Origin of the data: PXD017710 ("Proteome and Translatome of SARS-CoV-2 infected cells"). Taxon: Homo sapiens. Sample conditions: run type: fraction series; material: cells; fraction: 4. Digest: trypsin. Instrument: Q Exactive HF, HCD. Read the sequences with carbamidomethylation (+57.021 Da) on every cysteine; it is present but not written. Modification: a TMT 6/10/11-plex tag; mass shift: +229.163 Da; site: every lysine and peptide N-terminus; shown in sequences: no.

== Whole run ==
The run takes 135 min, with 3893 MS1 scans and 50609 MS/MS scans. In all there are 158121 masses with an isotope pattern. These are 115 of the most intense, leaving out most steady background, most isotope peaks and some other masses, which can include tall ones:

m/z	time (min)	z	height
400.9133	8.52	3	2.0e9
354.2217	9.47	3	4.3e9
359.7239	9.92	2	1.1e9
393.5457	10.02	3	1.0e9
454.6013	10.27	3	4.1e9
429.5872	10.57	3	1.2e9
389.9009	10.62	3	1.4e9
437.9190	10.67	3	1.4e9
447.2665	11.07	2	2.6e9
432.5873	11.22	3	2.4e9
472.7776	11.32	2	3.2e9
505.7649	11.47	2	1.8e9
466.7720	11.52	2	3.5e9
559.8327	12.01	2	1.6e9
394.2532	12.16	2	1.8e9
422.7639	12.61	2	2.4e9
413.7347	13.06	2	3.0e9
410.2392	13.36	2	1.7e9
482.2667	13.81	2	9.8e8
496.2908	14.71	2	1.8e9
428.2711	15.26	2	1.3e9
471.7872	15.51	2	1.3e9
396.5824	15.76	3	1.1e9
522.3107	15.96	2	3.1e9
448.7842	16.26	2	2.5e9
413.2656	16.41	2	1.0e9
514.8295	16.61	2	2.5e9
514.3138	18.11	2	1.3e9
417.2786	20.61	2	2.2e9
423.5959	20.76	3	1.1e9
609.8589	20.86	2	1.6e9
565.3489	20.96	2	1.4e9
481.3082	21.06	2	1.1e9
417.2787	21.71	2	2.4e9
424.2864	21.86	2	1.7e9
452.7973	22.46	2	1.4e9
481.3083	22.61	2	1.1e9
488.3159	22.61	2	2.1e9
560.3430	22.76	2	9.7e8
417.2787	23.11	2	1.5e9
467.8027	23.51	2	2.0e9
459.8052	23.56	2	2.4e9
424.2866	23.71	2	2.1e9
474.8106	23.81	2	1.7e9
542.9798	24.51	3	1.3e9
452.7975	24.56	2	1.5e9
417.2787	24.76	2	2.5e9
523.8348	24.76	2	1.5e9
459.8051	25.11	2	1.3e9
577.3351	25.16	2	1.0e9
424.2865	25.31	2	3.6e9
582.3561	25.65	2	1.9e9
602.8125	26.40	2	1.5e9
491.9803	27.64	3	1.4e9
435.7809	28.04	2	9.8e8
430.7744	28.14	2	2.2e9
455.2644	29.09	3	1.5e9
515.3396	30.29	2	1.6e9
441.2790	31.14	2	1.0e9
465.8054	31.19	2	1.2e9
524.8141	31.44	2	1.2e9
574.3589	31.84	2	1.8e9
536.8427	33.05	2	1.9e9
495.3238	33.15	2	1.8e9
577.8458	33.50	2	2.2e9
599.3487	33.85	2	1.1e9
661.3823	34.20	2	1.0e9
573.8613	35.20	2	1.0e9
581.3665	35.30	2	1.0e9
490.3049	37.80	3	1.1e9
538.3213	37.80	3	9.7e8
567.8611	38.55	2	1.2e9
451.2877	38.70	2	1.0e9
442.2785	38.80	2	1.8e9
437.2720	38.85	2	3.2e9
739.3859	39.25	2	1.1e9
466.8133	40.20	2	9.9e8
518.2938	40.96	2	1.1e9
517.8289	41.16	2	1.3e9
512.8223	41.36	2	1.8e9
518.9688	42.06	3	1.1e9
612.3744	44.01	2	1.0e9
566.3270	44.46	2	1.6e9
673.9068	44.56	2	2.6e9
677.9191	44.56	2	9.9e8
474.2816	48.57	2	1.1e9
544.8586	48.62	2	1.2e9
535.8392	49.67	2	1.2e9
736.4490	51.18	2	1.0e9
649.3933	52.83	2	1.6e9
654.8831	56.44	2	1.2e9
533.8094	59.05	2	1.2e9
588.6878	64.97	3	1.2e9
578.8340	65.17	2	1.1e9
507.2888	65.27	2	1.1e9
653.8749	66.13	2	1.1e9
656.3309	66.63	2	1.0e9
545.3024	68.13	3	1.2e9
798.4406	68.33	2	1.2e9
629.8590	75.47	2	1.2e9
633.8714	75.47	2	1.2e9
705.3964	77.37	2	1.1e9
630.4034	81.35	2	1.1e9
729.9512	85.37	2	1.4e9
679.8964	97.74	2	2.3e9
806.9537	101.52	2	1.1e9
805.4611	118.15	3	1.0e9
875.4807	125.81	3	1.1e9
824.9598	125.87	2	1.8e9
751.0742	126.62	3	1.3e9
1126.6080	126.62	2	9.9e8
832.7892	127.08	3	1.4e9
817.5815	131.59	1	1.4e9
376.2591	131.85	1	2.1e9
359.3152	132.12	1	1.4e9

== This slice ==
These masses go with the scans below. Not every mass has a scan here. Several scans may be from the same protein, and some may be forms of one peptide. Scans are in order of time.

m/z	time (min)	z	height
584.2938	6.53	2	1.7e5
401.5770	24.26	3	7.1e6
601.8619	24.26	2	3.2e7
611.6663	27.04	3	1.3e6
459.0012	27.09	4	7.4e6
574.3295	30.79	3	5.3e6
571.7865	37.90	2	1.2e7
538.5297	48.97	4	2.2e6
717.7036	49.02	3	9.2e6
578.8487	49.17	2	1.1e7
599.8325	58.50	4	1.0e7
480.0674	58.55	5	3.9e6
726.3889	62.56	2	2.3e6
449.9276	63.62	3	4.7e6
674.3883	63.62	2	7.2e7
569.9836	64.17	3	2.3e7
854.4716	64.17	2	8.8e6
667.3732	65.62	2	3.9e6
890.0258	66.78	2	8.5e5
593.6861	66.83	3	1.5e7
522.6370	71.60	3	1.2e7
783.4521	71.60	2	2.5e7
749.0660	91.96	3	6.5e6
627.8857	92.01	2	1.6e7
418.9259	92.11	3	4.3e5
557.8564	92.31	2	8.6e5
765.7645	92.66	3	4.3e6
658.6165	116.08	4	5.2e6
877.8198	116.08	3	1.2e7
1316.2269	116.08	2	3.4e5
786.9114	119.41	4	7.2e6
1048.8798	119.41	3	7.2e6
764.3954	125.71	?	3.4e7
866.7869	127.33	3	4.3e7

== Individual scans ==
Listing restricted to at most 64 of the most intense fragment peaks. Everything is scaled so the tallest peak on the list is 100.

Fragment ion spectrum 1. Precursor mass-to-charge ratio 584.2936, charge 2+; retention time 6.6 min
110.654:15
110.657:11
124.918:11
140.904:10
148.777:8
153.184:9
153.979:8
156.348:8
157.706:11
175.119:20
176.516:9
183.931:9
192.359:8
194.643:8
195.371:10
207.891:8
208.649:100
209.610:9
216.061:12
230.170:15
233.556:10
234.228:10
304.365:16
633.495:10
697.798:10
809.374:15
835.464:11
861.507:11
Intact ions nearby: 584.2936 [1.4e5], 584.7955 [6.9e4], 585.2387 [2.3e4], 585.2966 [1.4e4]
Explained peaks: nothing assigned
Match: not identified

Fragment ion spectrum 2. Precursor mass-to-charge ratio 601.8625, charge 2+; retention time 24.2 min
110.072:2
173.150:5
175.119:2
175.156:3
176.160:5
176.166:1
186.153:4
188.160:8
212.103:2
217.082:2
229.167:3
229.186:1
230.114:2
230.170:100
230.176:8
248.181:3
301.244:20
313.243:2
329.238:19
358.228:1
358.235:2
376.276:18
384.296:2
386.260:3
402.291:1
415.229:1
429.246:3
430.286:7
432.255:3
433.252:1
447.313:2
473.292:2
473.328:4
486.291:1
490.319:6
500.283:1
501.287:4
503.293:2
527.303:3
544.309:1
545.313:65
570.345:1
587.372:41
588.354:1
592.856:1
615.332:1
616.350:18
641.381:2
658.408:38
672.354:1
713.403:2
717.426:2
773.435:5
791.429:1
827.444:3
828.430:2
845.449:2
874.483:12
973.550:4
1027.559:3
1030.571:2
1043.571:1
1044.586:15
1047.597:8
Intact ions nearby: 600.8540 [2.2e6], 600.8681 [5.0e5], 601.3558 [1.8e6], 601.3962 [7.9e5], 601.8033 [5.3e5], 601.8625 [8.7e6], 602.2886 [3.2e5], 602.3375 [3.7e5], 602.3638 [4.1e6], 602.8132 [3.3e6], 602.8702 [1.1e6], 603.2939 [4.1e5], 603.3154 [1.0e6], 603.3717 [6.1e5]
Explained peaks: y1+ +K = 376.276, y2+ +N = 490.319, y3+ +P = 587.372, y4+ +A = 658.408, y5+ +D = 773.435, y6+ +T = 874.483, b1+ +V = 329.238, b2+ +T = 430.286, b3+ +D = 545.313, b4+ +A = 616.350, b5+ +P = 713.403, b6+ +N = 827.444, y2-NH3+ = 473.292, y3-NH3+ = 570.345, y4-NH3+ = 641.381, b3-H2O+ = 527.303, a1+ = 301.244, a2+ = 402.291, a4+ = 588.354, parent-H2O++ = 592.856, PN internal = 212.103, TD internal = 217.082, intact tag = 230.170
Match: VTDAPNK
Match probability: 0.99
Source protein: C-Jun-amino-terminal kinase-interacting protein 4 (SPAG9, O60271)

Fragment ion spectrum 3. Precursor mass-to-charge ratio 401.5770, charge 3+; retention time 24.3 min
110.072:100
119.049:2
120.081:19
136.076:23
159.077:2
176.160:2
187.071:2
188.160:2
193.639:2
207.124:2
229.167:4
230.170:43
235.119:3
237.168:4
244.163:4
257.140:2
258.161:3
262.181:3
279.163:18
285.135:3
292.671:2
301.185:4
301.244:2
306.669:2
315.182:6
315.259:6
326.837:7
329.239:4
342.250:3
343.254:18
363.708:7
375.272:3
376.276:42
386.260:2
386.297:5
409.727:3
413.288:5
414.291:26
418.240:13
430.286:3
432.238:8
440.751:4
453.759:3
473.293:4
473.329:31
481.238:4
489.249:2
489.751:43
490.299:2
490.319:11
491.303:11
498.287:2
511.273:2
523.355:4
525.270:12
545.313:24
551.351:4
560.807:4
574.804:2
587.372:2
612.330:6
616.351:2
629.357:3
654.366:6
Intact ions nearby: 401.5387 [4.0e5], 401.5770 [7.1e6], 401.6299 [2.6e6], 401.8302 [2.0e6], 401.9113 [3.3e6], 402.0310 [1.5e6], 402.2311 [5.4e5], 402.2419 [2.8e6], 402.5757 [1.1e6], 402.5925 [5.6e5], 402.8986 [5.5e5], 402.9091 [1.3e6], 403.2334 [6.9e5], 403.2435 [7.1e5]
Same neutral mass as scan 2, at another charge and at about the same time. The peaks in common include scan 2's b1+, b2+, b3+, b4+, y1+, y2+ and y3+.
Explained peaks: y1+ +K = 376.276, y2+ +N = 490.319, y3+ +P = 587.372, b1+ +V = 329.239, b2+ +T = 430.286, b3+ +D = 545.313, b4+ +A = 616.351, y2-NH3+ = 473.293, a1+ = 301.244, intact tag = 230.170
Match: VTDAPNK
Match probability: 0.95
Source protein: C-Jun-amino-terminal kinase-interacting protein 4 (SPAG9, O60271)

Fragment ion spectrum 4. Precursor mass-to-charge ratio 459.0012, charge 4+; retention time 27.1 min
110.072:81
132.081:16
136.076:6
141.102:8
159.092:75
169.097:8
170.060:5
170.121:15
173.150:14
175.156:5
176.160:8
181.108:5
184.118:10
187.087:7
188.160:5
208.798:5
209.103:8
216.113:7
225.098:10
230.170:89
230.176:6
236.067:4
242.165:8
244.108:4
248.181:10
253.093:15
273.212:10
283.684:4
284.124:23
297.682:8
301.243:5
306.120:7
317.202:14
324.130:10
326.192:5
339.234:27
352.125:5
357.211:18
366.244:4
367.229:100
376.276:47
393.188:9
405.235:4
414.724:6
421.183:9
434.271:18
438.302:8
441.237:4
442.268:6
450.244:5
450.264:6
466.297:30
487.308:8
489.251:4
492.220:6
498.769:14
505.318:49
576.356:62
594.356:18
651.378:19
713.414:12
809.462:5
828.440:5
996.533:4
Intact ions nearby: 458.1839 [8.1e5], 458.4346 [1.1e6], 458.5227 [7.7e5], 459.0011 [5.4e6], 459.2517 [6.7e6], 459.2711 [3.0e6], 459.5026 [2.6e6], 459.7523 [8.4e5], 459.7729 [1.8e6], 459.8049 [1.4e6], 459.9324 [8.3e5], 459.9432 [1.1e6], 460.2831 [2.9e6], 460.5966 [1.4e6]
Explained peaks: y1+ +K = 376.276, y2+ +E = 505.318, y3+ +A = 576.356, y4+ +H = 713.414, y4++ = 357.211, y5+ +D = 828.440, y5++ = 414.724, y6++ +A = 450.244, y7+ +P = 996.533, y7++ = 498.769, b1+ +H = 367.229, b1++ = 184.118, b2+ +V = 466.297, b3+ +Q = 594.356, b3++ = 297.682, b4+ +G = 651.378, b4++ = 326.192, y2-H2O+ = 487.308, y6-H2O++ = 441.237, a1+ = 339.234, a2+ = 438.302, PA-CO internal = 141.102, PA internal = 169.097, HA-CO internal = 181.108, HA internal = 209.103, GW-CO internal = 216.113, DH-CO internal = 225.098, GW internal = 244.108, DH internal = 253.093, PAD internal = 284.124, ADH internal = 324.130, PADH internal = 421.183, PADHA internal = 492.220, H immonium = 110.072, W immonium = 159.092, intact tag = 230.170
Match: HVQGWPADHAEK
Match probability: 0.99
Source protein: WW domain-containing adapter protein with coiled-coil (WAC, Q9BTA9)

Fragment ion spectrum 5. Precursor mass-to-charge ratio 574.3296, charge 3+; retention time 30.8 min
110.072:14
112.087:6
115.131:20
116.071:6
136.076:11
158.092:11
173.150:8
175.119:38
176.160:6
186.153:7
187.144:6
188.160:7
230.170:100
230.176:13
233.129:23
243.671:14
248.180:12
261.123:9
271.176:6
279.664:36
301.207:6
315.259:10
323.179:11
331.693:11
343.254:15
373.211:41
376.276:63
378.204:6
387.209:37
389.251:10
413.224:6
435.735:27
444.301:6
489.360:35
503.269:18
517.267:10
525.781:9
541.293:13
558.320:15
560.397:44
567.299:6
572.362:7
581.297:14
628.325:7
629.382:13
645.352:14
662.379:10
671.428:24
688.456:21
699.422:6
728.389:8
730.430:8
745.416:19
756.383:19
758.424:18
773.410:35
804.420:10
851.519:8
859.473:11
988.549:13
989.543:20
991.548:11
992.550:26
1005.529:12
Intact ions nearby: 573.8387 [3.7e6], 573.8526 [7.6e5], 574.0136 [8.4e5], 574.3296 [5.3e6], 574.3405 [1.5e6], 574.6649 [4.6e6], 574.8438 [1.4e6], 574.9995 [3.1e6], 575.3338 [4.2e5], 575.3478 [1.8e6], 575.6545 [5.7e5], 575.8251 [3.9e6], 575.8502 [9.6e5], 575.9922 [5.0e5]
Explained peaks: y1+ +K = 376.276, y2+ +L = 489.360, y3+ +A = 560.397, y4+ +Q = 688.456, y5+ +Y = 851.519, b3+ +RGD = 558.320, b3++ = 279.664, b4+ +S = 645.352, b4++ = 323.179, b5+ +Q = 773.410, b5++ = 387.209, b6++ +P = 435.735, b7++ +Y = 517.267, b8++ +Q = 581.297, y4-NH3+ = 671.428, b3-NH3+ = 541.293, b4-NH3+ = 628.325, b5-NH3+ = 756.383, b5-H2O++ = 378.204, a5+ = 745.416, PY-CO internal = 233.129, PY internal = 261.123, R-NH3 immonium = 112.087, Y immonium = 136.076, intact tag = 230.170
Match: RGDSQPYQALK
Match probability: 0.99
Source protein: WW domain-containing adapter protein with coiled-coil (WAC, Q9BTA9)

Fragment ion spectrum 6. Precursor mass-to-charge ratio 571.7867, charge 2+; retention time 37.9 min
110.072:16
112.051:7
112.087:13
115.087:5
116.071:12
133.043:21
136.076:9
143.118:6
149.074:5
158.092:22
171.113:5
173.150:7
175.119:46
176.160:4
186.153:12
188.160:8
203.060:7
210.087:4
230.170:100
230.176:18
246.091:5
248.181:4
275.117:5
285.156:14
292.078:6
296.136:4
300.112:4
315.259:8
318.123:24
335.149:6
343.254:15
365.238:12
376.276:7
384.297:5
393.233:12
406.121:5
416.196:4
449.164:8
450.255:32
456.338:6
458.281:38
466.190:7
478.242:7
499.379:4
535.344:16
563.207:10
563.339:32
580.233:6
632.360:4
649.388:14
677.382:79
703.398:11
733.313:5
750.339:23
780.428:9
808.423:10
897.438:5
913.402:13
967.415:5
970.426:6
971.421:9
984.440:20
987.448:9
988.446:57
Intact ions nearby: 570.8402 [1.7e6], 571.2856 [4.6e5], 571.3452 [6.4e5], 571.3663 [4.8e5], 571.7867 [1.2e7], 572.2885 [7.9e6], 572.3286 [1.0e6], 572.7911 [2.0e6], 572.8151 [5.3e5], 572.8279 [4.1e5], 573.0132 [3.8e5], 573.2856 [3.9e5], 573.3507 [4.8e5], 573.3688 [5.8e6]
Explained peaks: y1+ +R = 175.119, y2+ +C = 335.149, y3+ +M = 466.190, y4+ +N = 580.233, y6+ +GL = 750.339, b1+ +Y = 393.233, b2+ +G = 450.255, b3+ +L = 563.339, b4+ +N = 677.382, b5+ +M = 808.423, y1-NH3+ = 158.092, y2-NH3+ = 318.123, y3-NH3+ = 449.164, y4-NH3+ = 563.207, y6-NH3+ = 733.313, a1+ = 365.238, a3+ = 535.344, a4+ = 649.388, a5+ = 780.428, GLN internal = 285.156, NMC internal = 406.121, GLNM internal = 416.196, R-NH3 immonium = 112.087, C(cam) immonium = 133.043, Y immonium = 136.076, intact tag = 230.170
Match: YGLNMCR
Match probability: 0.99
Source protein: Small ribosomal subunit protein uS14 (RPS29, P62273)

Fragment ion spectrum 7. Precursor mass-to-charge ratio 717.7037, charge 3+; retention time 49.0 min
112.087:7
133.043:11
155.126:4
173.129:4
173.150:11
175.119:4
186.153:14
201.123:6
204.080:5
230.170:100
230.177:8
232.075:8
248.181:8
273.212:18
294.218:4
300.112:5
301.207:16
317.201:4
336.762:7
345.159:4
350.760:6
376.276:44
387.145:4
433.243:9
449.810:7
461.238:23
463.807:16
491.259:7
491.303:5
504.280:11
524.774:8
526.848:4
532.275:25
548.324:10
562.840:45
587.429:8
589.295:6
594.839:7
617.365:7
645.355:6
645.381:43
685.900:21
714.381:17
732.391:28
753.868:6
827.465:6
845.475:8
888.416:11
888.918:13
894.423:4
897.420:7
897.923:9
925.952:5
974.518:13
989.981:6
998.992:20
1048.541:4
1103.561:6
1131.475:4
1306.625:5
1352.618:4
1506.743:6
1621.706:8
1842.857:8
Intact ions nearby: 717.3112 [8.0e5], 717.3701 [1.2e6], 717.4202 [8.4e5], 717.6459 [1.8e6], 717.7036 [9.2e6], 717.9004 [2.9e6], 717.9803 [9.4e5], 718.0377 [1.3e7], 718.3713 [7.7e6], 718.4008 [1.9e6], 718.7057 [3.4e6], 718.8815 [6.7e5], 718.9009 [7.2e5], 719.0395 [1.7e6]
Explained peaks: y1+ +K = 376.276, y2+ +D = 491.303, y3+ +G = 548.324, y4+ +P = 645.381, y7+ +SCR = 1048.541, y7++ = 524.774, y8++ +E = 589.295, y9+ +E = 1306.625, y14++ = 925.952, b1+ +A = 301.207, b2+ +C = 461.238, b3+ +A = 532.275, b4+ +L = 645.355, b5+ +S = 732.391, b6+ +I = 845.475, b7+ +E = 974.518, b8+ +E = 1103.561, b11++ +SCR = 753.868, b14++ +PGD = 888.416, b5-H2O+ = 714.381, b6-H2O+ = 827.465, a1+ = 273.212, a2+ = 433.243, a3+ = 504.280, a4+ = 617.365, LS-CO internal = 173.129, LS internal = 201.123, CA-CO internal = 204.080, CA internal = 232.075, CAL internal = 345.159, R-NH3 immonium = 112.087, C(cam) immonium = 133.043, intact tag = 230.170, b14++ 13C = 888.918
Match: ACALSIEESCRPGDK
Match probability: 0.99
Source protein: Succinate dehydrogenase [ubiquinone] flavoprotein subunit, mitochondrial (SDHA, P31040)

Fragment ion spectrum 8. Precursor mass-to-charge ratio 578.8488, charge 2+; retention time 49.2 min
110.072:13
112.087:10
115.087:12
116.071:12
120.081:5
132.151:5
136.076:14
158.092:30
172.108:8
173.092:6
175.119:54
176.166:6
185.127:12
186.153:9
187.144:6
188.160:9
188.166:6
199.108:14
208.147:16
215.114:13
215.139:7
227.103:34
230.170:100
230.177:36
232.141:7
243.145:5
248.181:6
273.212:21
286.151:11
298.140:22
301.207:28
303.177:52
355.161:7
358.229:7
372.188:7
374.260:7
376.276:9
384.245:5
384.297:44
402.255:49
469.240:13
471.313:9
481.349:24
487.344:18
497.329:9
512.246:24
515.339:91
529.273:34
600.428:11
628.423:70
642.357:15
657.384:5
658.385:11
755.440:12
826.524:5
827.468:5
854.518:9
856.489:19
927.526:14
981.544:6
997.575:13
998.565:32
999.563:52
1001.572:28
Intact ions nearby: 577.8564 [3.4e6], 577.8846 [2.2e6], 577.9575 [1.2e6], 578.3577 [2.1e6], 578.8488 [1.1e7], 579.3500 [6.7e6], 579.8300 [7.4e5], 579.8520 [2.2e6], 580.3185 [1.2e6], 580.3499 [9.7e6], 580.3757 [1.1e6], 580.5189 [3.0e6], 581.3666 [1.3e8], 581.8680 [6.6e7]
Explained peaks: y1+ +R = 175.119, y2+ +G = 232.141, y3+ +A = 303.177, y5+ +PE = 529.273, y6+ +L = 642.357, y7+ +L = 755.440, y8+ +T = 856.489, b1+ +A = 301.207, b2+ +T = 402.255, b3+ +L = 515.339, b4+ +L = 628.423, b6+ +PE = 854.518, y1-NH3+ = 158.092, y2-NH3+ = 215.114, y3-NH3+ = 286.151, y5-NH3+ = 512.246, b2-H2O+ = 384.245, b3-H2O+ = 497.329, a1+ = 273.212, a2+ = 374.260, a3+ = 487.344, a4+ = 600.428, a6+ = 826.524, TL-CO internal = 187.144, PE-CO internal = 199.108, TL internal = 215.139, PE internal = 227.103, PEA internal = 298.140, PEAG internal = 355.161, R-NH3 immonium = 112.087, intact tag = 230.170
Match: ATLLPEAGR
Match probability: 0.99
Source protein: Proline-rich protein 15 (PRR15, Q8IV56)

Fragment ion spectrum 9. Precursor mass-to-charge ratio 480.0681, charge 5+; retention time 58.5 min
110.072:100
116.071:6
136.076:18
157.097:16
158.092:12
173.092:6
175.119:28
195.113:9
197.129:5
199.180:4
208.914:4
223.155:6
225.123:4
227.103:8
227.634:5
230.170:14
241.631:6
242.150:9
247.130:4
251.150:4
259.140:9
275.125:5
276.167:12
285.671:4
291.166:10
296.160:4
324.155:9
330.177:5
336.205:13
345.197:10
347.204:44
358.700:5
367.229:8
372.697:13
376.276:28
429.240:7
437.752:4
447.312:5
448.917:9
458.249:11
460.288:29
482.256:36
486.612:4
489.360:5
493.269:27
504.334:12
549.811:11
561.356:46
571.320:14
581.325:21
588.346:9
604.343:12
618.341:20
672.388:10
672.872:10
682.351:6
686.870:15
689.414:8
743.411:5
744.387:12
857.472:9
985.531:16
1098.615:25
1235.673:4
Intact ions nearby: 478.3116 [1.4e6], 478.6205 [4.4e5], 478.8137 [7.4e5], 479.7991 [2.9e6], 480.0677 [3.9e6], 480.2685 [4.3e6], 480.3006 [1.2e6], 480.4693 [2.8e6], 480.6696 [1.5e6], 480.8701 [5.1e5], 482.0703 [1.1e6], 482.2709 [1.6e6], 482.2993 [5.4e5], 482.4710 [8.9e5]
Explained peaks: y1+ +R = 175.119, y2+ +T = 276.167, y3+ +A = 347.204, y4+ +L = 460.288, y5+ +Q = 588.346, b1+ +D = 345.197, b2+ +H = 482.256, b2++ = 241.631, b3+ +V = 581.325, b3++ = 291.166, b4+ +Y = 744.387, b4++ = 372.697, b5+ +L = 857.472, b5++ = 429.240, b6+ +Q = 985.531, b6++ = 493.269, b7+ +L = 1098.615, b7++ = 549.811, b8+ +H = 1235.673, b8++ = 618.341, b9++ +H = 686.870, b9+++ = 458.249, b10++ +L = 743.411, y1-NH3+ = 158.092, y2-NH3+ = 259.140, y3-NH3+ = 330.177, y5-NH3+ = 571.320, y5-H2O++ = 285.671, AT internal = 173.092, PP internal = 195.113, LH-CO internal = 223.155, PE internal = 227.103, LQ internal = 242.150, HH-CO internal = 247.130, LH internal = 251.150, HH internal = 275.125, PPE internal = 324.155, H immonium = 110.072, Y immonium = 136.076, intact tag = 230.170
Match: DHVYLQLHHLPPEQLATR
Match probability: 0.99
Source protein: Succinate dehydrogenase [ubiquinone] flavoprotein subunit, mitochondrial (SDHA, P31040)

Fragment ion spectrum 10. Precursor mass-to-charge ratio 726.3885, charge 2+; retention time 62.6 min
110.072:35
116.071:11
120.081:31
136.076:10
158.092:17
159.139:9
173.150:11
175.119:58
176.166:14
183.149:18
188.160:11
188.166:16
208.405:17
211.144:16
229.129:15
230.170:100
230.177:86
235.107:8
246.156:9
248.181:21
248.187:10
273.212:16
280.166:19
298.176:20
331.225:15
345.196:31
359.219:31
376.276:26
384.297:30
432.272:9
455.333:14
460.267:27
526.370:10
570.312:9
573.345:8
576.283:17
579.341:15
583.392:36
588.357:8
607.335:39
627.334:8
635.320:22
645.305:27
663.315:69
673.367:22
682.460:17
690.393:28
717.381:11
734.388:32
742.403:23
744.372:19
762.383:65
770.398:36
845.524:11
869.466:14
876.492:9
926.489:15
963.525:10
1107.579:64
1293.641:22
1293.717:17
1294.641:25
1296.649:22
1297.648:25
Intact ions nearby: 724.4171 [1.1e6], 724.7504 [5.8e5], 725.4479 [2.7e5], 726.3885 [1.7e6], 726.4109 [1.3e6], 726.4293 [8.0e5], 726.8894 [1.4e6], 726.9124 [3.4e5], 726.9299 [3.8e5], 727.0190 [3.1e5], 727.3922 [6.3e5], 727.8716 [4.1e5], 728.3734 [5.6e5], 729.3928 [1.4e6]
Explained peaks: y1+ +R = 175.119, y2+ +A = 246.156, y6+ = 690.393, y8+ +SV = 876.492, y9+ +S = 963.525, y11+ +GS = 1107.579, b1+ +D = 345.196, b4+ +GSS = 576.283, b5+ +S = 663.315, b6+ +V = 762.383, y1-NH3+ = 158.092, y2-NH3+ = 229.129, y6-NH3+ = 673.367, b5-H2O+ = 645.305, b6-H2O+ = 744.372, a5+ = 635.320, a6+ = 734.388, parent-H2O++ = 717.381, PLS-H2O internal = 280.166, PLS internal = 298.176, F immonium = 120.081, intact tag = 230.170
Match: DGSSSVPLSFAR
Match probability: 0.99
Source protein: Nucleolar MIF4G domain-containing protein 1 (NOM1, Q5C9Z4)

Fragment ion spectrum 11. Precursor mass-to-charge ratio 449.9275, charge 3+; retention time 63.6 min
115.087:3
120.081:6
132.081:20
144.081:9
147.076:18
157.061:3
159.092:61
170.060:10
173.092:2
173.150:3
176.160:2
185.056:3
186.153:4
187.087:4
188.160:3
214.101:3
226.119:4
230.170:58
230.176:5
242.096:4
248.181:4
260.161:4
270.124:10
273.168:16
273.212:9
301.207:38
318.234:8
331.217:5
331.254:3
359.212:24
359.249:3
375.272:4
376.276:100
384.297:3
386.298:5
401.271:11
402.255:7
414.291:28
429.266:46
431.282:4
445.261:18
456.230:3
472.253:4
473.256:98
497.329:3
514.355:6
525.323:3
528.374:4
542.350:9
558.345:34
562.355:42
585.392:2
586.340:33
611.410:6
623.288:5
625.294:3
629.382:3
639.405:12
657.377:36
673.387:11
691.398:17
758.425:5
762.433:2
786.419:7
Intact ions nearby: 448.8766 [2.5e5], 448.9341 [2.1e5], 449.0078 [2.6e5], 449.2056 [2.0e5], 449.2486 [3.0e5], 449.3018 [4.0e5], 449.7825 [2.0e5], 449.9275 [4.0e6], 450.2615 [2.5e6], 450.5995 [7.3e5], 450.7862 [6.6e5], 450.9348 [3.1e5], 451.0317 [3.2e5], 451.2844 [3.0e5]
Explained peaks: y1+ +K = 376.276, y2+ +W = 562.355, y3+ +E = 691.398, y4+ +A = 762.433, b1+ +E = 359.212, b2+ +N = 473.256, b3+ +I = 586.340, b4+ +A = 657.377, b5+ +E = 786.419, y1-NH3+ = 359.249, y2-NH3++ = 273.168, y3-H2O+ = 673.387, b2-NH3+ = 456.230, a1+ = 331.217, a2+ = 445.261, a3+ = 558.345, a4+ = 629.382, a5+ = 758.425, W immonium = 159.092, intact tag = 230.170
Match: ENIAEWK
Match probability: 0.95
Source protein: Ribose-phosphate pyrophosphokinase 2 (PRPS2, P11908)

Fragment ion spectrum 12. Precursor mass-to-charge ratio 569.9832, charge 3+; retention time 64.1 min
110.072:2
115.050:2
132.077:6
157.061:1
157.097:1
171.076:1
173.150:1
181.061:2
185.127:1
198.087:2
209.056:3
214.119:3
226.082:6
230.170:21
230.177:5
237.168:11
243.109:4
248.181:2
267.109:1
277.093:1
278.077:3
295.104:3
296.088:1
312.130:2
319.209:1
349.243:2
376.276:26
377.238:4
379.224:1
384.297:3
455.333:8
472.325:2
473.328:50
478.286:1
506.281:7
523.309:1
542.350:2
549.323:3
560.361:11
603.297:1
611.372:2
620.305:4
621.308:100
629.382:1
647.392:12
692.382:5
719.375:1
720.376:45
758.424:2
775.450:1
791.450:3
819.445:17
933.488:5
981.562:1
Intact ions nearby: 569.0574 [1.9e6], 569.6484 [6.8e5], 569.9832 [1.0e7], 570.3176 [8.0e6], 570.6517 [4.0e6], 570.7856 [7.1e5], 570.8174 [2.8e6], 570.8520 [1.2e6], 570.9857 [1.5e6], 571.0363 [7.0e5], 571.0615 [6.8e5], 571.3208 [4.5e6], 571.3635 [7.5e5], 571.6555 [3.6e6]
Explained peaks: y1+ +K = 376.276, y2+ +P = 473.328, y2++ = 237.168, y3+ +S = 560.361, y4+ +S = 647.392, y5+ +Q = 775.450, b1+ +F = 377.238, b2+ +E = 506.281, b3+ +D = 621.308, b4+ +V = 720.376, b5+ +V = 819.445, b6+ +N = 933.488, y3-H2O+ = 542.350, y4-H2O+ = 629.382, y5-NH3+ = 758.424, y5-H2O++ = 379.224, b3-H2O+ = 603.297, a1+ = 349.243, a2+ = 478.286, a4+ = 692.382, a5+ = 791.450, VN internal = 214.119, NQ internal = 243.109, intact tag = 230.170
Match: FEDVVNQSSPK
Match probability: 0.99
Source protein: Nucleolysin TIAR (TIAL1, Q01085)

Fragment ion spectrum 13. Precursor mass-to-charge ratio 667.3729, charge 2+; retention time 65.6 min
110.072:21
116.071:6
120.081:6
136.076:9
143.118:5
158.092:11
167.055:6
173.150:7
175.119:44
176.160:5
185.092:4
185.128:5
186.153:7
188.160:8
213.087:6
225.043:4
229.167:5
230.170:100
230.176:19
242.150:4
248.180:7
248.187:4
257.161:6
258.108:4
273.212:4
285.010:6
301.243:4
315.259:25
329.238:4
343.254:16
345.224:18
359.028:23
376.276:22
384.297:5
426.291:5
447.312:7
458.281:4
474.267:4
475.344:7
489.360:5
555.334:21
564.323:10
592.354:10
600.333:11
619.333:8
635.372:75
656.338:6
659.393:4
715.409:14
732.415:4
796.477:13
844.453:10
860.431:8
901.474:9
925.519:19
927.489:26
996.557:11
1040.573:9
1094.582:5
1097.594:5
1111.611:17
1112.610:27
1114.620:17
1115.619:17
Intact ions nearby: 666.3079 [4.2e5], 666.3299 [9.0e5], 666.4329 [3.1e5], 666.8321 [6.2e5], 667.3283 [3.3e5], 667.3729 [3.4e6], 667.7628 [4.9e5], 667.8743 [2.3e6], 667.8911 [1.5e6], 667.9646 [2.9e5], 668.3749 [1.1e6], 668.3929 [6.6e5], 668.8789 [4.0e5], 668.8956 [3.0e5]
Explained peaks: y1+ +R = 175.119, y3+ +AV = 345.224, y4+ +E = 474.267, y6+ +LQ = 715.409, y7+ +E = 844.453, b1+ +L = 343.254, b3+ +M(ox)E = 619.333, b4+ +L = 732.415, y1-NH3+ = 158.092, y2-NH3+ = 257.161, y8-CH4SO+ = 927.489, b2-CH4SO+ = 426.291, b3-CH4SO+ = 555.334, b5-CH4SO+ = 796.477, b6-CH4SO+ = 925.519, b7-CH4SO+ = 996.557, a1+ = 315.259, parent-CH4SO++ = 635.372, intact tag = 230.170
Match: LM(ox)ELQEAVR
Match probability: 0.99
Source protein: C-Jun-amino-terminal kinase-interacting protein 4 (SPAG9, O60271) (or a close relative)

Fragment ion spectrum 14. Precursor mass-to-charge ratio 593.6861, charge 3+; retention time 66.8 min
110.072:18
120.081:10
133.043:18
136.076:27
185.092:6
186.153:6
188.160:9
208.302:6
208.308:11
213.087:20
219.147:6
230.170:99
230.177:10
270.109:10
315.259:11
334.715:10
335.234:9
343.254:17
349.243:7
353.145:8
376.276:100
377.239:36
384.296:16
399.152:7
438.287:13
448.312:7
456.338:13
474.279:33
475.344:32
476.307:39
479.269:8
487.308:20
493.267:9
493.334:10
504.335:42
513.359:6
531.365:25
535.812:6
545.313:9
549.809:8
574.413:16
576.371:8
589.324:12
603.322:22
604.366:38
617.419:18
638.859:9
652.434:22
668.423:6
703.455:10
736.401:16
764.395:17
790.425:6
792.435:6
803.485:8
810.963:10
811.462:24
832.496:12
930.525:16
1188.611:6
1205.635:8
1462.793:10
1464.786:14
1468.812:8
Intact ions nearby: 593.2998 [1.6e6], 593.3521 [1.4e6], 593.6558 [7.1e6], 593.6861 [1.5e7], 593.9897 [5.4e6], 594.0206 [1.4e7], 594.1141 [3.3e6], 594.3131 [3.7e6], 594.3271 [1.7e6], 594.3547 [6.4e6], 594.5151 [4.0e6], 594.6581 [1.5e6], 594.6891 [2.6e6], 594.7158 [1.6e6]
Explained peaks: y1+ +K = 376.276, y2+ +V = 475.344, y3+ +V = 574.413, y4+ +E = 703.455, y5+ +E = 832.496, b1+ +L = 343.254, b2+ +I = 456.338, b3+ +G = 513.359, b4++ +R = 335.234, b6++ +YD = 474.279, b8+ +EE = 1205.635, b8++ = 603.322, b4-NH3+ = 652.434, b6-NH3+ = 930.525, b8-NH3+ = 1188.611, a1+ = 315.259, Y immonium = 136.076, intact tag = 230.170
Match: LIGRYDEEVVK
Match probability: 0.99
Source protein: C-Jun-amino-terminal kinase-interacting protein 4 (SPAG9, O60271)
Probably co-isolated: FVQCPDGELQK (3+), giving b2+ = 476.307, y2+ = 504.335, b3+ = 604.366, y3+ = 617.419, b4+ = 764.395, y5+ = 803.485

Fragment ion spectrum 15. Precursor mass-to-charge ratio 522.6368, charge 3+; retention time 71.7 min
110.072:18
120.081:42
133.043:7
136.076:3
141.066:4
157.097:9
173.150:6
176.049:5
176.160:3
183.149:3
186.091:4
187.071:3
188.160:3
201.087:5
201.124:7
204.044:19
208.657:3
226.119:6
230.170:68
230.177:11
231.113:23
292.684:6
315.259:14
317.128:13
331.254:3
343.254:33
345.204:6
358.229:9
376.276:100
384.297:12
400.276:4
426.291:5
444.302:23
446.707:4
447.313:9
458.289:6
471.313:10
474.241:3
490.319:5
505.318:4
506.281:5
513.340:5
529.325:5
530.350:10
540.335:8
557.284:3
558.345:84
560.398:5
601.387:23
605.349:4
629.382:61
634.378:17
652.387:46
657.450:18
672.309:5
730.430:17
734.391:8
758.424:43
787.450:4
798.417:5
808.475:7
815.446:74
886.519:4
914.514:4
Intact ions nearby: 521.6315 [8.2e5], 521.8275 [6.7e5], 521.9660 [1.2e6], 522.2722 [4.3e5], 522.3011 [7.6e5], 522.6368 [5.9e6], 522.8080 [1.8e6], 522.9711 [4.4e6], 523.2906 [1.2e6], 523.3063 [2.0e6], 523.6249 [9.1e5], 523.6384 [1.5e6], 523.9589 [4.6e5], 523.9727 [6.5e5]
Explained peaks: y1+ +K = 376.276, y3+ +EF = 652.387, y5+ +GV = 808.475, b1+ +L = 343.254, b2+ +T = 444.302, b3+ +N = 558.345, b4+ +A = 629.382, b5+ +E = 758.424, b6+ +G = 815.446, b7+ +V = 914.514, y3-H2O+ = 634.378, b2-H2O+ = 426.291, b3-H2O+ = 540.335, b6-NH3+ = 798.417, a1+ = 315.259, a3+ = 530.350, a4+ = 601.387, a5+ = 730.430, a6+ = 787.450, a7+ = 886.519, GV internal = 157.097, EG internal = 187.071, AE internal = 201.087, F immonium = 120.081, intact tag = 230.170
Match: LTNAEGVEFK
Match probability: 0.99
Source protein: Signal recognition particle subunit SRP72 (SRP72, O76094)

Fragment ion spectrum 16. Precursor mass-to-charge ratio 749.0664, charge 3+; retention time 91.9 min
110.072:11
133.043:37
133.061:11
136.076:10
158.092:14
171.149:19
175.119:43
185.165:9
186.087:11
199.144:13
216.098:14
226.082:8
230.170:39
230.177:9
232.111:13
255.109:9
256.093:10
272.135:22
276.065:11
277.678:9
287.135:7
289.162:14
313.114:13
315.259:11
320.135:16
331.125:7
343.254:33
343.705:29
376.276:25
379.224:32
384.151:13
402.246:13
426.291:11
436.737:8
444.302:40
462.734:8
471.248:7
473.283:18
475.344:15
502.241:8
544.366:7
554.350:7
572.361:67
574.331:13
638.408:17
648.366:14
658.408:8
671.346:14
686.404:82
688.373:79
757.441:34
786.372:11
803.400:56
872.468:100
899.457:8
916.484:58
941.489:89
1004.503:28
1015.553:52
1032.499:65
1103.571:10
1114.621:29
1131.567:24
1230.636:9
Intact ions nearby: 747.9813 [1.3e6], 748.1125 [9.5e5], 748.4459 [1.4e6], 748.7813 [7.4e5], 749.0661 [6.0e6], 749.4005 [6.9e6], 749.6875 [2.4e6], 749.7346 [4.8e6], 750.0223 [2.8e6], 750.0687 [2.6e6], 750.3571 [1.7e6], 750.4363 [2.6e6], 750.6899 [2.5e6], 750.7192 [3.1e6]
Explained peaks: y1+ +R = 175.119, y2+ +N = 289.162, y3+ +L = 402.246, y4+ +A = 473.283, y5+ +T = 574.331, y6+ +N = 688.373, y7+ +D = 803.400, y8+ +L = 916.484, y9+ +V = 1015.553, y10+ +V = 1114.621, b1+ +L = 343.254, b2+ +T = 444.302, b3+ +Q = 572.361, b4+ +N = 686.404, b5+ +A = 757.441, b6+ +D = 872.468, b7+ +C = 1032.499, b8+ +V = 1131.567, b9+ +V = 1230.636, y1-NH3+ = 158.092, y2-NH3+ = 272.135, y6-NH3+ = 671.346, y7-NH3+ = 786.372, y8-NH3+ = 899.457, b2-H2O+ = 426.291, b3-H2O+ = 554.350, a1+ = 315.259, a3+ = 544.366, a4+ = 658.408, a7+ = 1004.503, a8+ = 1103.571, VV-CO internal = 171.149, NA internal = 186.087, VV internal = 199.144, NT internal = 216.098, DC internal = 276.065, NTA internal = 287.135, DNT-H2O internal = 313.114, DNT internal = 331.125, C(cam) immonium = 133.043, intact tag = 230.170
Match: LTQNADCVVVLDNTALNR
Match probability: 0.99
Source protein: Tubulin gamma-2 chain (TUBG2, Q9NRH3) (or a close relative)

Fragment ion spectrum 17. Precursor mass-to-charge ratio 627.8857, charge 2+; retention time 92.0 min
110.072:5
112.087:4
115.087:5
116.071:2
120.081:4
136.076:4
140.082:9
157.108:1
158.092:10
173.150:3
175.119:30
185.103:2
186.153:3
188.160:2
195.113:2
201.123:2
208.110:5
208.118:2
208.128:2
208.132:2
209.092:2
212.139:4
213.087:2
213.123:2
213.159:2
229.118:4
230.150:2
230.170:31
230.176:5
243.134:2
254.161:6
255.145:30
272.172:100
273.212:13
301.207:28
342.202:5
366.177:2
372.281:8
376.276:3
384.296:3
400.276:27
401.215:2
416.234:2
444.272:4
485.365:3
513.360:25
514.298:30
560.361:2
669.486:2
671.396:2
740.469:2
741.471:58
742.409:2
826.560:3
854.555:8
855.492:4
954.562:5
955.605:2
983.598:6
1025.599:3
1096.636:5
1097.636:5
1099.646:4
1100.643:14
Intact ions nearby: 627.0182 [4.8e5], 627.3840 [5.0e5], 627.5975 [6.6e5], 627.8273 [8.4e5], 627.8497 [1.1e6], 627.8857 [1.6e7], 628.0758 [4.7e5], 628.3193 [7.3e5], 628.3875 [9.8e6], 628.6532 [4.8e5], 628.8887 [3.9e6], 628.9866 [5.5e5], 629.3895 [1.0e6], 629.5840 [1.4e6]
Explained peaks: y1+ +R = 175.119, y2+ +P = 272.172, y3+ +E = 401.215, y4+ +L = 514.298, y6+ +LD = 742.409, y7+ +L = 855.492, y8+ +V = 954.562, b1+ +A = 301.207, b2+ +V = 400.276, b3+ +L = 513.360, b5+ +LD = 741.471, b6+ +L = 854.555, b7+ +E = 983.598, y1-H2O+ = 157.108, y1-NH3+ = 158.092, y2-H2O+ = 254.161, y2-NH3+ = 255.145, a1+ = 273.212, a2+ = 372.281, a3+ = 485.365, a6+ = 826.560, a7+ = 955.605, LD-CO internal = 201.123, VL internal = 213.159, LD internal = 229.118, LE internal = 243.134, LLD internal = 342.202, R-NH3 immonium = 112.087, intact tag = 230.170
Match: AVLLDLEPR
Match probability: 0.99
Source protein: Tubulin gamma-2 chain (TUBG2, Q9NRH3) (or a close relative)

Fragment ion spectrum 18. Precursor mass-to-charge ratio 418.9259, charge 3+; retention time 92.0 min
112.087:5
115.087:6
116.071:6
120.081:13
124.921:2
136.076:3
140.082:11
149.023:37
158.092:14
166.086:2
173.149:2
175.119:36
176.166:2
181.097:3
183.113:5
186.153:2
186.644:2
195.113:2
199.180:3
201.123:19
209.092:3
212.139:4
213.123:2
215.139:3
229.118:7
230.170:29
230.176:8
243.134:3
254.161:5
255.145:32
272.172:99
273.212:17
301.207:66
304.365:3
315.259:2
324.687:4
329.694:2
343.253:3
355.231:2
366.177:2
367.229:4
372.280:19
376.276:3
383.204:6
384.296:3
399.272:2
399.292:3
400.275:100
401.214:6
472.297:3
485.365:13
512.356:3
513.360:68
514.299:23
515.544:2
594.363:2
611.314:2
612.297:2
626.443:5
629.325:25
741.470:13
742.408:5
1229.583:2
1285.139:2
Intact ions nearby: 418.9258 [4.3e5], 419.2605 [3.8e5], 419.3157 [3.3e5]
The same neutral mass as scan 17, in a different charge state and at about the same time. Shared peaks include scan 17's b2+, b3+, b5+, y1+, y2+, y3+, y4+ and y6+.
Explained peaks: y1+ +R = 175.119, y2+ +P = 272.172, y3+ +E = 401.214, y4+ +L = 514.299, y5+ +D = 629.325, y6+ +L = 742.408, b1+ +A = 301.207, b2+ +V = 400.275, b3+ +L = 513.360, b4+ +L = 626.443, b5+ +D = 741.470, y1-NH3+ = 158.092, y2-H2O+ = 254.161, y2-NH3+ = 255.145, y3-H2O+ = 383.204, y5-H2O+ = 611.314, y5-NH3+ = 612.297, a1+ = 273.212, a2+ = 372.280, a3+ = 485.365, LD-CO internal = 201.123, LE-CO internal = 215.139, LD internal = 229.118, LE internal = 243.134, R-NH3 immonium = 112.087, intact tag = 230.170
Match: AVLLDLEPR
Match probability: 0.99
Source protein: Tubulin gamma-2 chain (TUBG2, Q9NRH3) (or a close relative)

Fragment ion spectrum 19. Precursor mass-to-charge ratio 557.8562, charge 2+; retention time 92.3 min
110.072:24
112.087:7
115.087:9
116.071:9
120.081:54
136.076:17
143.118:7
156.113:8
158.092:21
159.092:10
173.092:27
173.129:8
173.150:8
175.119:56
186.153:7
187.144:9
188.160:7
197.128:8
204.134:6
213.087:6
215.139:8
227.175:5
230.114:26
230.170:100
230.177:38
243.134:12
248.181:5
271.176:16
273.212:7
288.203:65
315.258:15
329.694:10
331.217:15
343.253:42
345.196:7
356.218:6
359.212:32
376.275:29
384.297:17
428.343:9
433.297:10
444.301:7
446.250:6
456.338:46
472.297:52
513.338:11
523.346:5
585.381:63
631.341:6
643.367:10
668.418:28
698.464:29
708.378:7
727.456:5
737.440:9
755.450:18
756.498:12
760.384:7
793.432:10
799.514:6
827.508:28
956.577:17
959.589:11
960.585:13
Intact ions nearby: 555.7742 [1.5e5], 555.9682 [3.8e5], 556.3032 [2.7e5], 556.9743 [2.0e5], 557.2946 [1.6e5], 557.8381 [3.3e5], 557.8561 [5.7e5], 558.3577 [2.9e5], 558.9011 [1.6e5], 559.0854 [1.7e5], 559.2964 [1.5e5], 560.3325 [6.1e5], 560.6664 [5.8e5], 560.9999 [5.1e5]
Explained peaks: y1+ +R = 175.119, y2+ +L = 288.203, y6+ = 756.498, b1+ +E = 359.212, b2+ +L = 472.297, b3+ +L = 585.381, b4+ +L = 698.464, b5+ +E = 827.508, y1-NH3+ = 158.092, y2-NH3+ = 271.176, a1+ = 331.217, a2+ = 444.301, a5+ = 799.514, LLE internal = 356.218, R-NH3 immonium = 112.087, intact tag = 230.170
Match: ELLLELR
Match probability: 0.95
Source protein: Post-GPI attachment to proteins factor 6 (PGAP6, Q9HCN3)

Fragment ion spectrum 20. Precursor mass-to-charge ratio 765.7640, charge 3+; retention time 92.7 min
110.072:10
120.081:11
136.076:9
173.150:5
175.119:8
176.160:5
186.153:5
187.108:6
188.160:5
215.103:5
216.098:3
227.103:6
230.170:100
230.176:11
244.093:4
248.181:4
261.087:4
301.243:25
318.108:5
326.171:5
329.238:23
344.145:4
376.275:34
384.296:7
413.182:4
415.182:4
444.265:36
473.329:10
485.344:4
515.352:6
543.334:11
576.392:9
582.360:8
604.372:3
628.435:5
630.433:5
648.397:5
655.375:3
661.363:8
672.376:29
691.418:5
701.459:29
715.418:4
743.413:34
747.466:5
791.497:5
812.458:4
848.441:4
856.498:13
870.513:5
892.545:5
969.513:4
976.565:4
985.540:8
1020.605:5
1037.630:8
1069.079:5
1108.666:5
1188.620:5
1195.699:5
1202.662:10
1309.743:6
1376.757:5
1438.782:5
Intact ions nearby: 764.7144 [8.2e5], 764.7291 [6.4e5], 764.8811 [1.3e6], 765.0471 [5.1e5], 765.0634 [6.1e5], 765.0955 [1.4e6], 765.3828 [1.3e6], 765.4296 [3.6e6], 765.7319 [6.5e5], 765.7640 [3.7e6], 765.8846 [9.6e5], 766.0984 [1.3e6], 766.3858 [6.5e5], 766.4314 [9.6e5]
Explained peaks: y1+ +K = 376.275, y7+ = 1037.630, y8+ +A = 1108.666, y9+ +S = 1195.699, y10+ +N = 1309.743, y10++ = 655.375, y11+ +E = 1438.782, b1+ +V = 329.238, b2+ +D = 444.265, b3+ +V = 543.334, b4+ +E = 672.376, b5+ +A = 743.413, b6+ +L = 856.498, b7+ +E = 985.540, y2-NH3+ = 515.352, y3-NH3+ = 628.435, y4-NH3+ = 791.497, y5-NH3+ = 892.545, y7-NH3+ = 1020.605, a1+ = 301.243, a5+ = 715.418, DV-CO internal = 187.108, DV internal = 215.103, SAG internal = 216.098, EN internal = 244.093, DVE internal = 344.145, DVEA internal = 415.182, Y immonium = 136.076, intact tag = 230.170
Match: VDVEALENSAGATYIRK with an M+1 precursor
Match probability: 0.99
Source protein: Signal recognition particle subunit SRP72 (SRP72, O76094)

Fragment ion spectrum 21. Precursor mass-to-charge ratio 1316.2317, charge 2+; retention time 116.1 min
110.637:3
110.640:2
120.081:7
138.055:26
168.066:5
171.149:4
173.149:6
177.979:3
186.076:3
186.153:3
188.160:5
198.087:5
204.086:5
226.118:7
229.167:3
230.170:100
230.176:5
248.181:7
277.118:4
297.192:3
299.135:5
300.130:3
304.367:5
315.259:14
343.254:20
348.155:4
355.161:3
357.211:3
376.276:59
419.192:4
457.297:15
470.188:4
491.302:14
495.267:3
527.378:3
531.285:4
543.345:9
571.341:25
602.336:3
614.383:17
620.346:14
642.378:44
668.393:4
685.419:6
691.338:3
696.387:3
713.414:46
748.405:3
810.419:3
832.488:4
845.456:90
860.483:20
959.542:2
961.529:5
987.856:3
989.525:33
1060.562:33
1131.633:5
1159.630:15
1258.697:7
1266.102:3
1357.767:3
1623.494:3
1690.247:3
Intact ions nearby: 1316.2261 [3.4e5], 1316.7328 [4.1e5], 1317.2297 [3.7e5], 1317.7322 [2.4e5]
Explained peaks: y1+ +K = 376.276, y2+ +D = 491.302, y3+ +E = 620.346, y4+ +Q = 748.405, y5+ +P = 845.456, b1+ +I = 343.254, b2+ +N = 457.297, b3+ +N = 571.341, b4+ +A = 642.378, b5+ +A = 713.414, b6+ +F = 860.483, b7+ +E = 989.525, b8+ +A = 1060.562, b9+ +V = 1159.630, b10+ +V = 1258.697, b11+ +V = 1357.767, y3-H2O+ = 602.336, b5-NH3+ = 696.387, a1+ = 315.259, a3+ = 543.345, a4+ = 614.383, a5+ = 685.419, a6+ = 832.488, a7+ = 961.529, a9+ = 1131.633, PQ internal = 226.118, FE internal = 277.118, NNA internal = 300.130, AFE internal = 348.155, PQE internal = 355.161, AAFE internal = 419.192, PQED internal = 470.188, F immonium = 120.081, intact tag = 230.170
Match: INNAAFEAVVVTNTIPQEDK
Match probability: 0.99
Source protein: Ribose-phosphate pyrophosphokinase 2 (PRPS2, P11908)

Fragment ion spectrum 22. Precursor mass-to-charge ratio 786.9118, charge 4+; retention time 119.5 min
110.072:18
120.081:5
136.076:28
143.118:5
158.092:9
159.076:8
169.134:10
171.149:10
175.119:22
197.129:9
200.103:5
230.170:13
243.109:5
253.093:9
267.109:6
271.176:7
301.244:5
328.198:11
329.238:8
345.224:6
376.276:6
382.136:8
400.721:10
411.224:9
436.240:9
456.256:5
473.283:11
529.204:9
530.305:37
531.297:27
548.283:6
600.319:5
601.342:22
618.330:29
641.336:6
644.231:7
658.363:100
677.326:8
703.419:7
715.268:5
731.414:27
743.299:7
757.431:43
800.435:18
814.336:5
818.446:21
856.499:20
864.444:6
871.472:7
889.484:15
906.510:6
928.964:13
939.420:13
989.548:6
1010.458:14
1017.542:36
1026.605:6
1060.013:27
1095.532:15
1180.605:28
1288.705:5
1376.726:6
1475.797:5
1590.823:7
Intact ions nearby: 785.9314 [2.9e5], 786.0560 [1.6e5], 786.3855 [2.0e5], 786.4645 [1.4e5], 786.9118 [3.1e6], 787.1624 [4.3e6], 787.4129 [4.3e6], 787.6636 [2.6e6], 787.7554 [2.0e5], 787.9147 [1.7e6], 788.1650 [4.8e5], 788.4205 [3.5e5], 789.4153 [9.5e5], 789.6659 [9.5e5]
Explained peaks: y1+ +R = 175.119, y3+ +GL = 345.224, y5+ +GA = 473.283, y6+ +G = 530.305, y7+ +A = 601.342, y8+ +G = 658.363, y9+ +V = 757.431, y10+ +V = 856.499, y12+ +AV = 1026.605, y14+ +FD = 1288.705, b1+ +V = 329.238, b3+ +SD = 531.297, b4+ +S = 618.330, b5+ +I = 731.414, b6+ +S = 818.446, b7+ +A = 889.484, b8+ +Q = 1017.542, b9+ +Y = 1180.605, b11+ +PV = 1376.726, b12+ +V = 1475.797, b13+ +D = 1590.823, b14++ +H = 864.444, b15++ +E = 928.964, b17++ +FD = 1060.013, b18++ +A = 1095.532, y1-NH3+ = 158.092, y2-NH3+ = 271.176, y3-NH3+ = 328.198, y5-NH3+ = 456.256, y8-NH3+ = 641.336, b4-H2O+ = 600.319, b6-H2O+ = 800.435, b7-H2O+ = 871.472, a1+ = 301.244, a5+ = 703.419, a8+ = 989.548, SA internal = 159.076, PV-CO internal = 169.134, PV internal = 197.129, AQ internal = 200.103, GAGG internal = 243.109, DH internal = 253.093, HE internal = 267.109, DHE internal = 382.136, PVVD internal = 411.224, DHEF internal = 529.204, PVVDH internal = 548.283, PVVDHE internal = 677.326, H immonium = 110.072, F immonium = 120.081, Y immonium = 136.076, intact tag = 230.170
Match: VSDSISAQYPVVDHEFDAVVVGAGGAGLR
Match probability: 0.99
Source protein: Succinate dehydrogenase [ubiquinone] flavoprotein subunit, mitochondrial (SDHA, P31040)

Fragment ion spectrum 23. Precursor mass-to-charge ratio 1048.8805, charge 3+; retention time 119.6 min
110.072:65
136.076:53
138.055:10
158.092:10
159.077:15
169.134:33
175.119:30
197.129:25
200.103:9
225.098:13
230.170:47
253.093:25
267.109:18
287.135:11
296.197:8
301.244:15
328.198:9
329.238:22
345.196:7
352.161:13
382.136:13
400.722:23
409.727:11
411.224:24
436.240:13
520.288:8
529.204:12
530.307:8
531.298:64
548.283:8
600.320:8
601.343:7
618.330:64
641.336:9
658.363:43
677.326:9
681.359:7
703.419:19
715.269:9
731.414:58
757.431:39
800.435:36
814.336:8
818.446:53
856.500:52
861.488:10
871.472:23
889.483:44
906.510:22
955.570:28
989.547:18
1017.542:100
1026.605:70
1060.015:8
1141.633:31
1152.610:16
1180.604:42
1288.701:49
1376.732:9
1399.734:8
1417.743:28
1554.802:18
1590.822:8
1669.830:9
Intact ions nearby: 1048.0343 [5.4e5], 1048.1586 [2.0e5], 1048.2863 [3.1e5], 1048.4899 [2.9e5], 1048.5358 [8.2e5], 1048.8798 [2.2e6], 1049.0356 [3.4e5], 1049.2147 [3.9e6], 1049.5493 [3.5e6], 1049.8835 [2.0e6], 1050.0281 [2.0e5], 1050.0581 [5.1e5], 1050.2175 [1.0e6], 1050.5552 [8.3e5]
The same neutral mass as scan 22, in a different charge state and at about the same time. Shared peaks include scan 22's y1+, y6+, y7+, y8+, y9+, y10+, y12+ and y14+.
Explained peaks: y1+ +R = 175.119, y6+ = 530.307, y7+ +A = 601.343, y8+ +G = 658.363, y9+ +V = 757.431, y10+ +V = 856.500, y11+ +V = 955.570, y12+ +A = 1026.605, y13+ +D = 1141.633, y14+ +F = 1288.701, y15+ +E = 1417.743, y16+ +H = 1554.802, y17+ +D = 1669.830, b1+ +V = 329.238, b3+ +SD = 531.298, b4+ +S = 618.330, b5+ +I = 731.414, b6+ +S = 818.446, b7+ +A = 889.483, b8+ +Q = 1017.542, b9+ +Y = 1180.604, b11+ +PV = 1376.732, b13+ +VD = 1590.822, b17++ = 1060.015, y1-NH3+ = 158.092, y3-NH3+ = 328.198, y8-NH3+ = 641.336, y15-H2O+ = 1399.734, b4-H2O+ = 600.320, b6-H2O+ = 800.435, b7-H2O+ = 871.472, a1+ = 301.244, a5+ = 703.419, a7+ = 861.488, a8+ = 989.547, a9+ = 1152.610, SA internal = 159.077, PV-CO internal = 169.134, PV internal = 197.129, AQ internal = 200.103, DH-CO internal = 225.098, DH internal = 253.093, HE internal = 267.109, SAQ internal = 287.135, PVV internal = 296.197, VDH internal = 352.161, DHE internal = 382.136, PVVD internal = 411.224, DHEF internal = 529.204, PVVDH internal = 548.283, PVVDHE internal = 677.326, H immonium = 110.072, Y immonium = 136.076, intact tag = 230.170
Match: VSDSISAQYPVVDHEFDAVVVGAGGAGLR
Match probability: 0.99
Source protein: Succinate dehydrogenase [ubiquinone] flavoprotein subunit, mitochondrial (SDHA, P31040)

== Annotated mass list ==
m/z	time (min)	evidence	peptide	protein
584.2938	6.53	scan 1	unassigned	-
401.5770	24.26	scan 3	VTDAPNK	SPAG9
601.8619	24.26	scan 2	VTDAPNK	SPAG9
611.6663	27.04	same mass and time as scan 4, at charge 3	HVQGWPADHAEK	WAC
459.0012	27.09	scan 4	HVQGWPADHAEK	WAC
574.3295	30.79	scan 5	RGDSQPYQALK	WAC
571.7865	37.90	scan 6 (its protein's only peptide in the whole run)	YGLNMCR	RPS29 (rests on one peptide)
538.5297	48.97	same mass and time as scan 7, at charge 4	ACALSIEESCRPGDK	SDHA
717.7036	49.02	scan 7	ACALSIEESCRPGDK	SDHA
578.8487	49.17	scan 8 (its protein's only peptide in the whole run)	ATLLPEAGR	PRR15 (rests on one peptide)
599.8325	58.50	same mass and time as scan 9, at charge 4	DHVYLQLHHLPPEQLATR	SDHA
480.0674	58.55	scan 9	DHVYLQLHHLPPEQLATR	SDHA
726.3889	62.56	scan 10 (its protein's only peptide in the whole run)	DGSSSVPLSFAR	NOM1 (rests on one peptide)
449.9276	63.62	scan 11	ENIAEWK	PRPS2
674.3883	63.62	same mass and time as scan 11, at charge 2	ENIAEWK	PRPS2
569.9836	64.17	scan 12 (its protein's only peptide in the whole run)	FEDVVNQSSPK	TIAL1 (rests on one peptide)
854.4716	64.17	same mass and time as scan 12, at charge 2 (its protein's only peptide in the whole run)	FEDVVNQSSPK	TIAL1 (rests on one peptide)
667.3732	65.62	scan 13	LM(ox)ELQEAVR	SPAG9 (or a close relative)
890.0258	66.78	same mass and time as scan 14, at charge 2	LIGRYDEEVVK	SPAG9
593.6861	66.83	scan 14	LIGRYDEEVVK	SPAG9
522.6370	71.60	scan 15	LTNAEGVEFK	SRP72
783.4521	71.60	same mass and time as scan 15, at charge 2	LTNAEGVEFK	SRP72
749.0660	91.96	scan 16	LTQNADCVVVLDNTALNR	TUBG2 (or a close relative)
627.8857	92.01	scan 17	AVLLDLEPR	TUBG2 (or a close relative)
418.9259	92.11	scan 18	AVLLDLEPR	TUBG2 (or a close relative)
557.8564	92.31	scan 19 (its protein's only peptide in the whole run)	ELLLELR	PGAP6 (rests on one peptide)
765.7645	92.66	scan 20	VDVEALENSAGATYIRK with an M+1 precursor	SRP72
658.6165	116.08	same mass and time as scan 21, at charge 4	INNAAFEAVVVTNTIPQEDK	PRPS2
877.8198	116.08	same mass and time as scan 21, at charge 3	INNAAFEAVVVTNTIPQEDK	PRPS2
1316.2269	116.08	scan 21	INNAAFEAVVVTNTIPQEDK	PRPS2
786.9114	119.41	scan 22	VSDSISAQYPVVDHEFDAVVVGAGGAGLR	SDHA
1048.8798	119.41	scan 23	VSDSISAQYPVVDHEFDAVVVGAGGAGLR	SDHA
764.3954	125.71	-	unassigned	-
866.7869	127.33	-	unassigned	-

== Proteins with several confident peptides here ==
- Scans 2, 3, 13 and 14: 3 peptides of C-Jun-amino-terminal kinase-interacting protein 4 (SPAG9, O60271). These scans cover residues 38-48, 304-310 and 522-530 of its 1321 residues. 1 of the peptides could also come from a close relative.
- Scans 4 and 5: 2 peptides of WW domain-containing adapter protein with coiled-coil (WAC, Q9BTA9). These scans cover residues 19-29 and 570-581 of its 647 residues.
- Scans 7, 9, 22 and 23: 3 peptides of Succinate dehydrogenase [ubiquinone] flavoprotein subunit, mitochondrial (SDHA, P31040). These scans cover residues 47-75, 362-379 and 466-480 of its 664 residues.
- Scans 11 and 21: 2 peptides of Ribose-phosphate pyrophosphokinase 2 (PRPS2, P11908). These scans cover residues 157-163 and 261-280 of its 318 residues.
- Scans 15 and 20: 2 peptides of Signal recognition particle subunit SRP72 (SRP72, O76094). These scans cover residues 288-297 and 516-532 of its 671 residues.
- Scans 16, 17 and 18: 2 peptides of Tubulin gamma-2 chain (TUBG2, Q9NRH3). These scans cover residues 64-72 and 195-212 of its 451 residues. Each could also come from a close relative.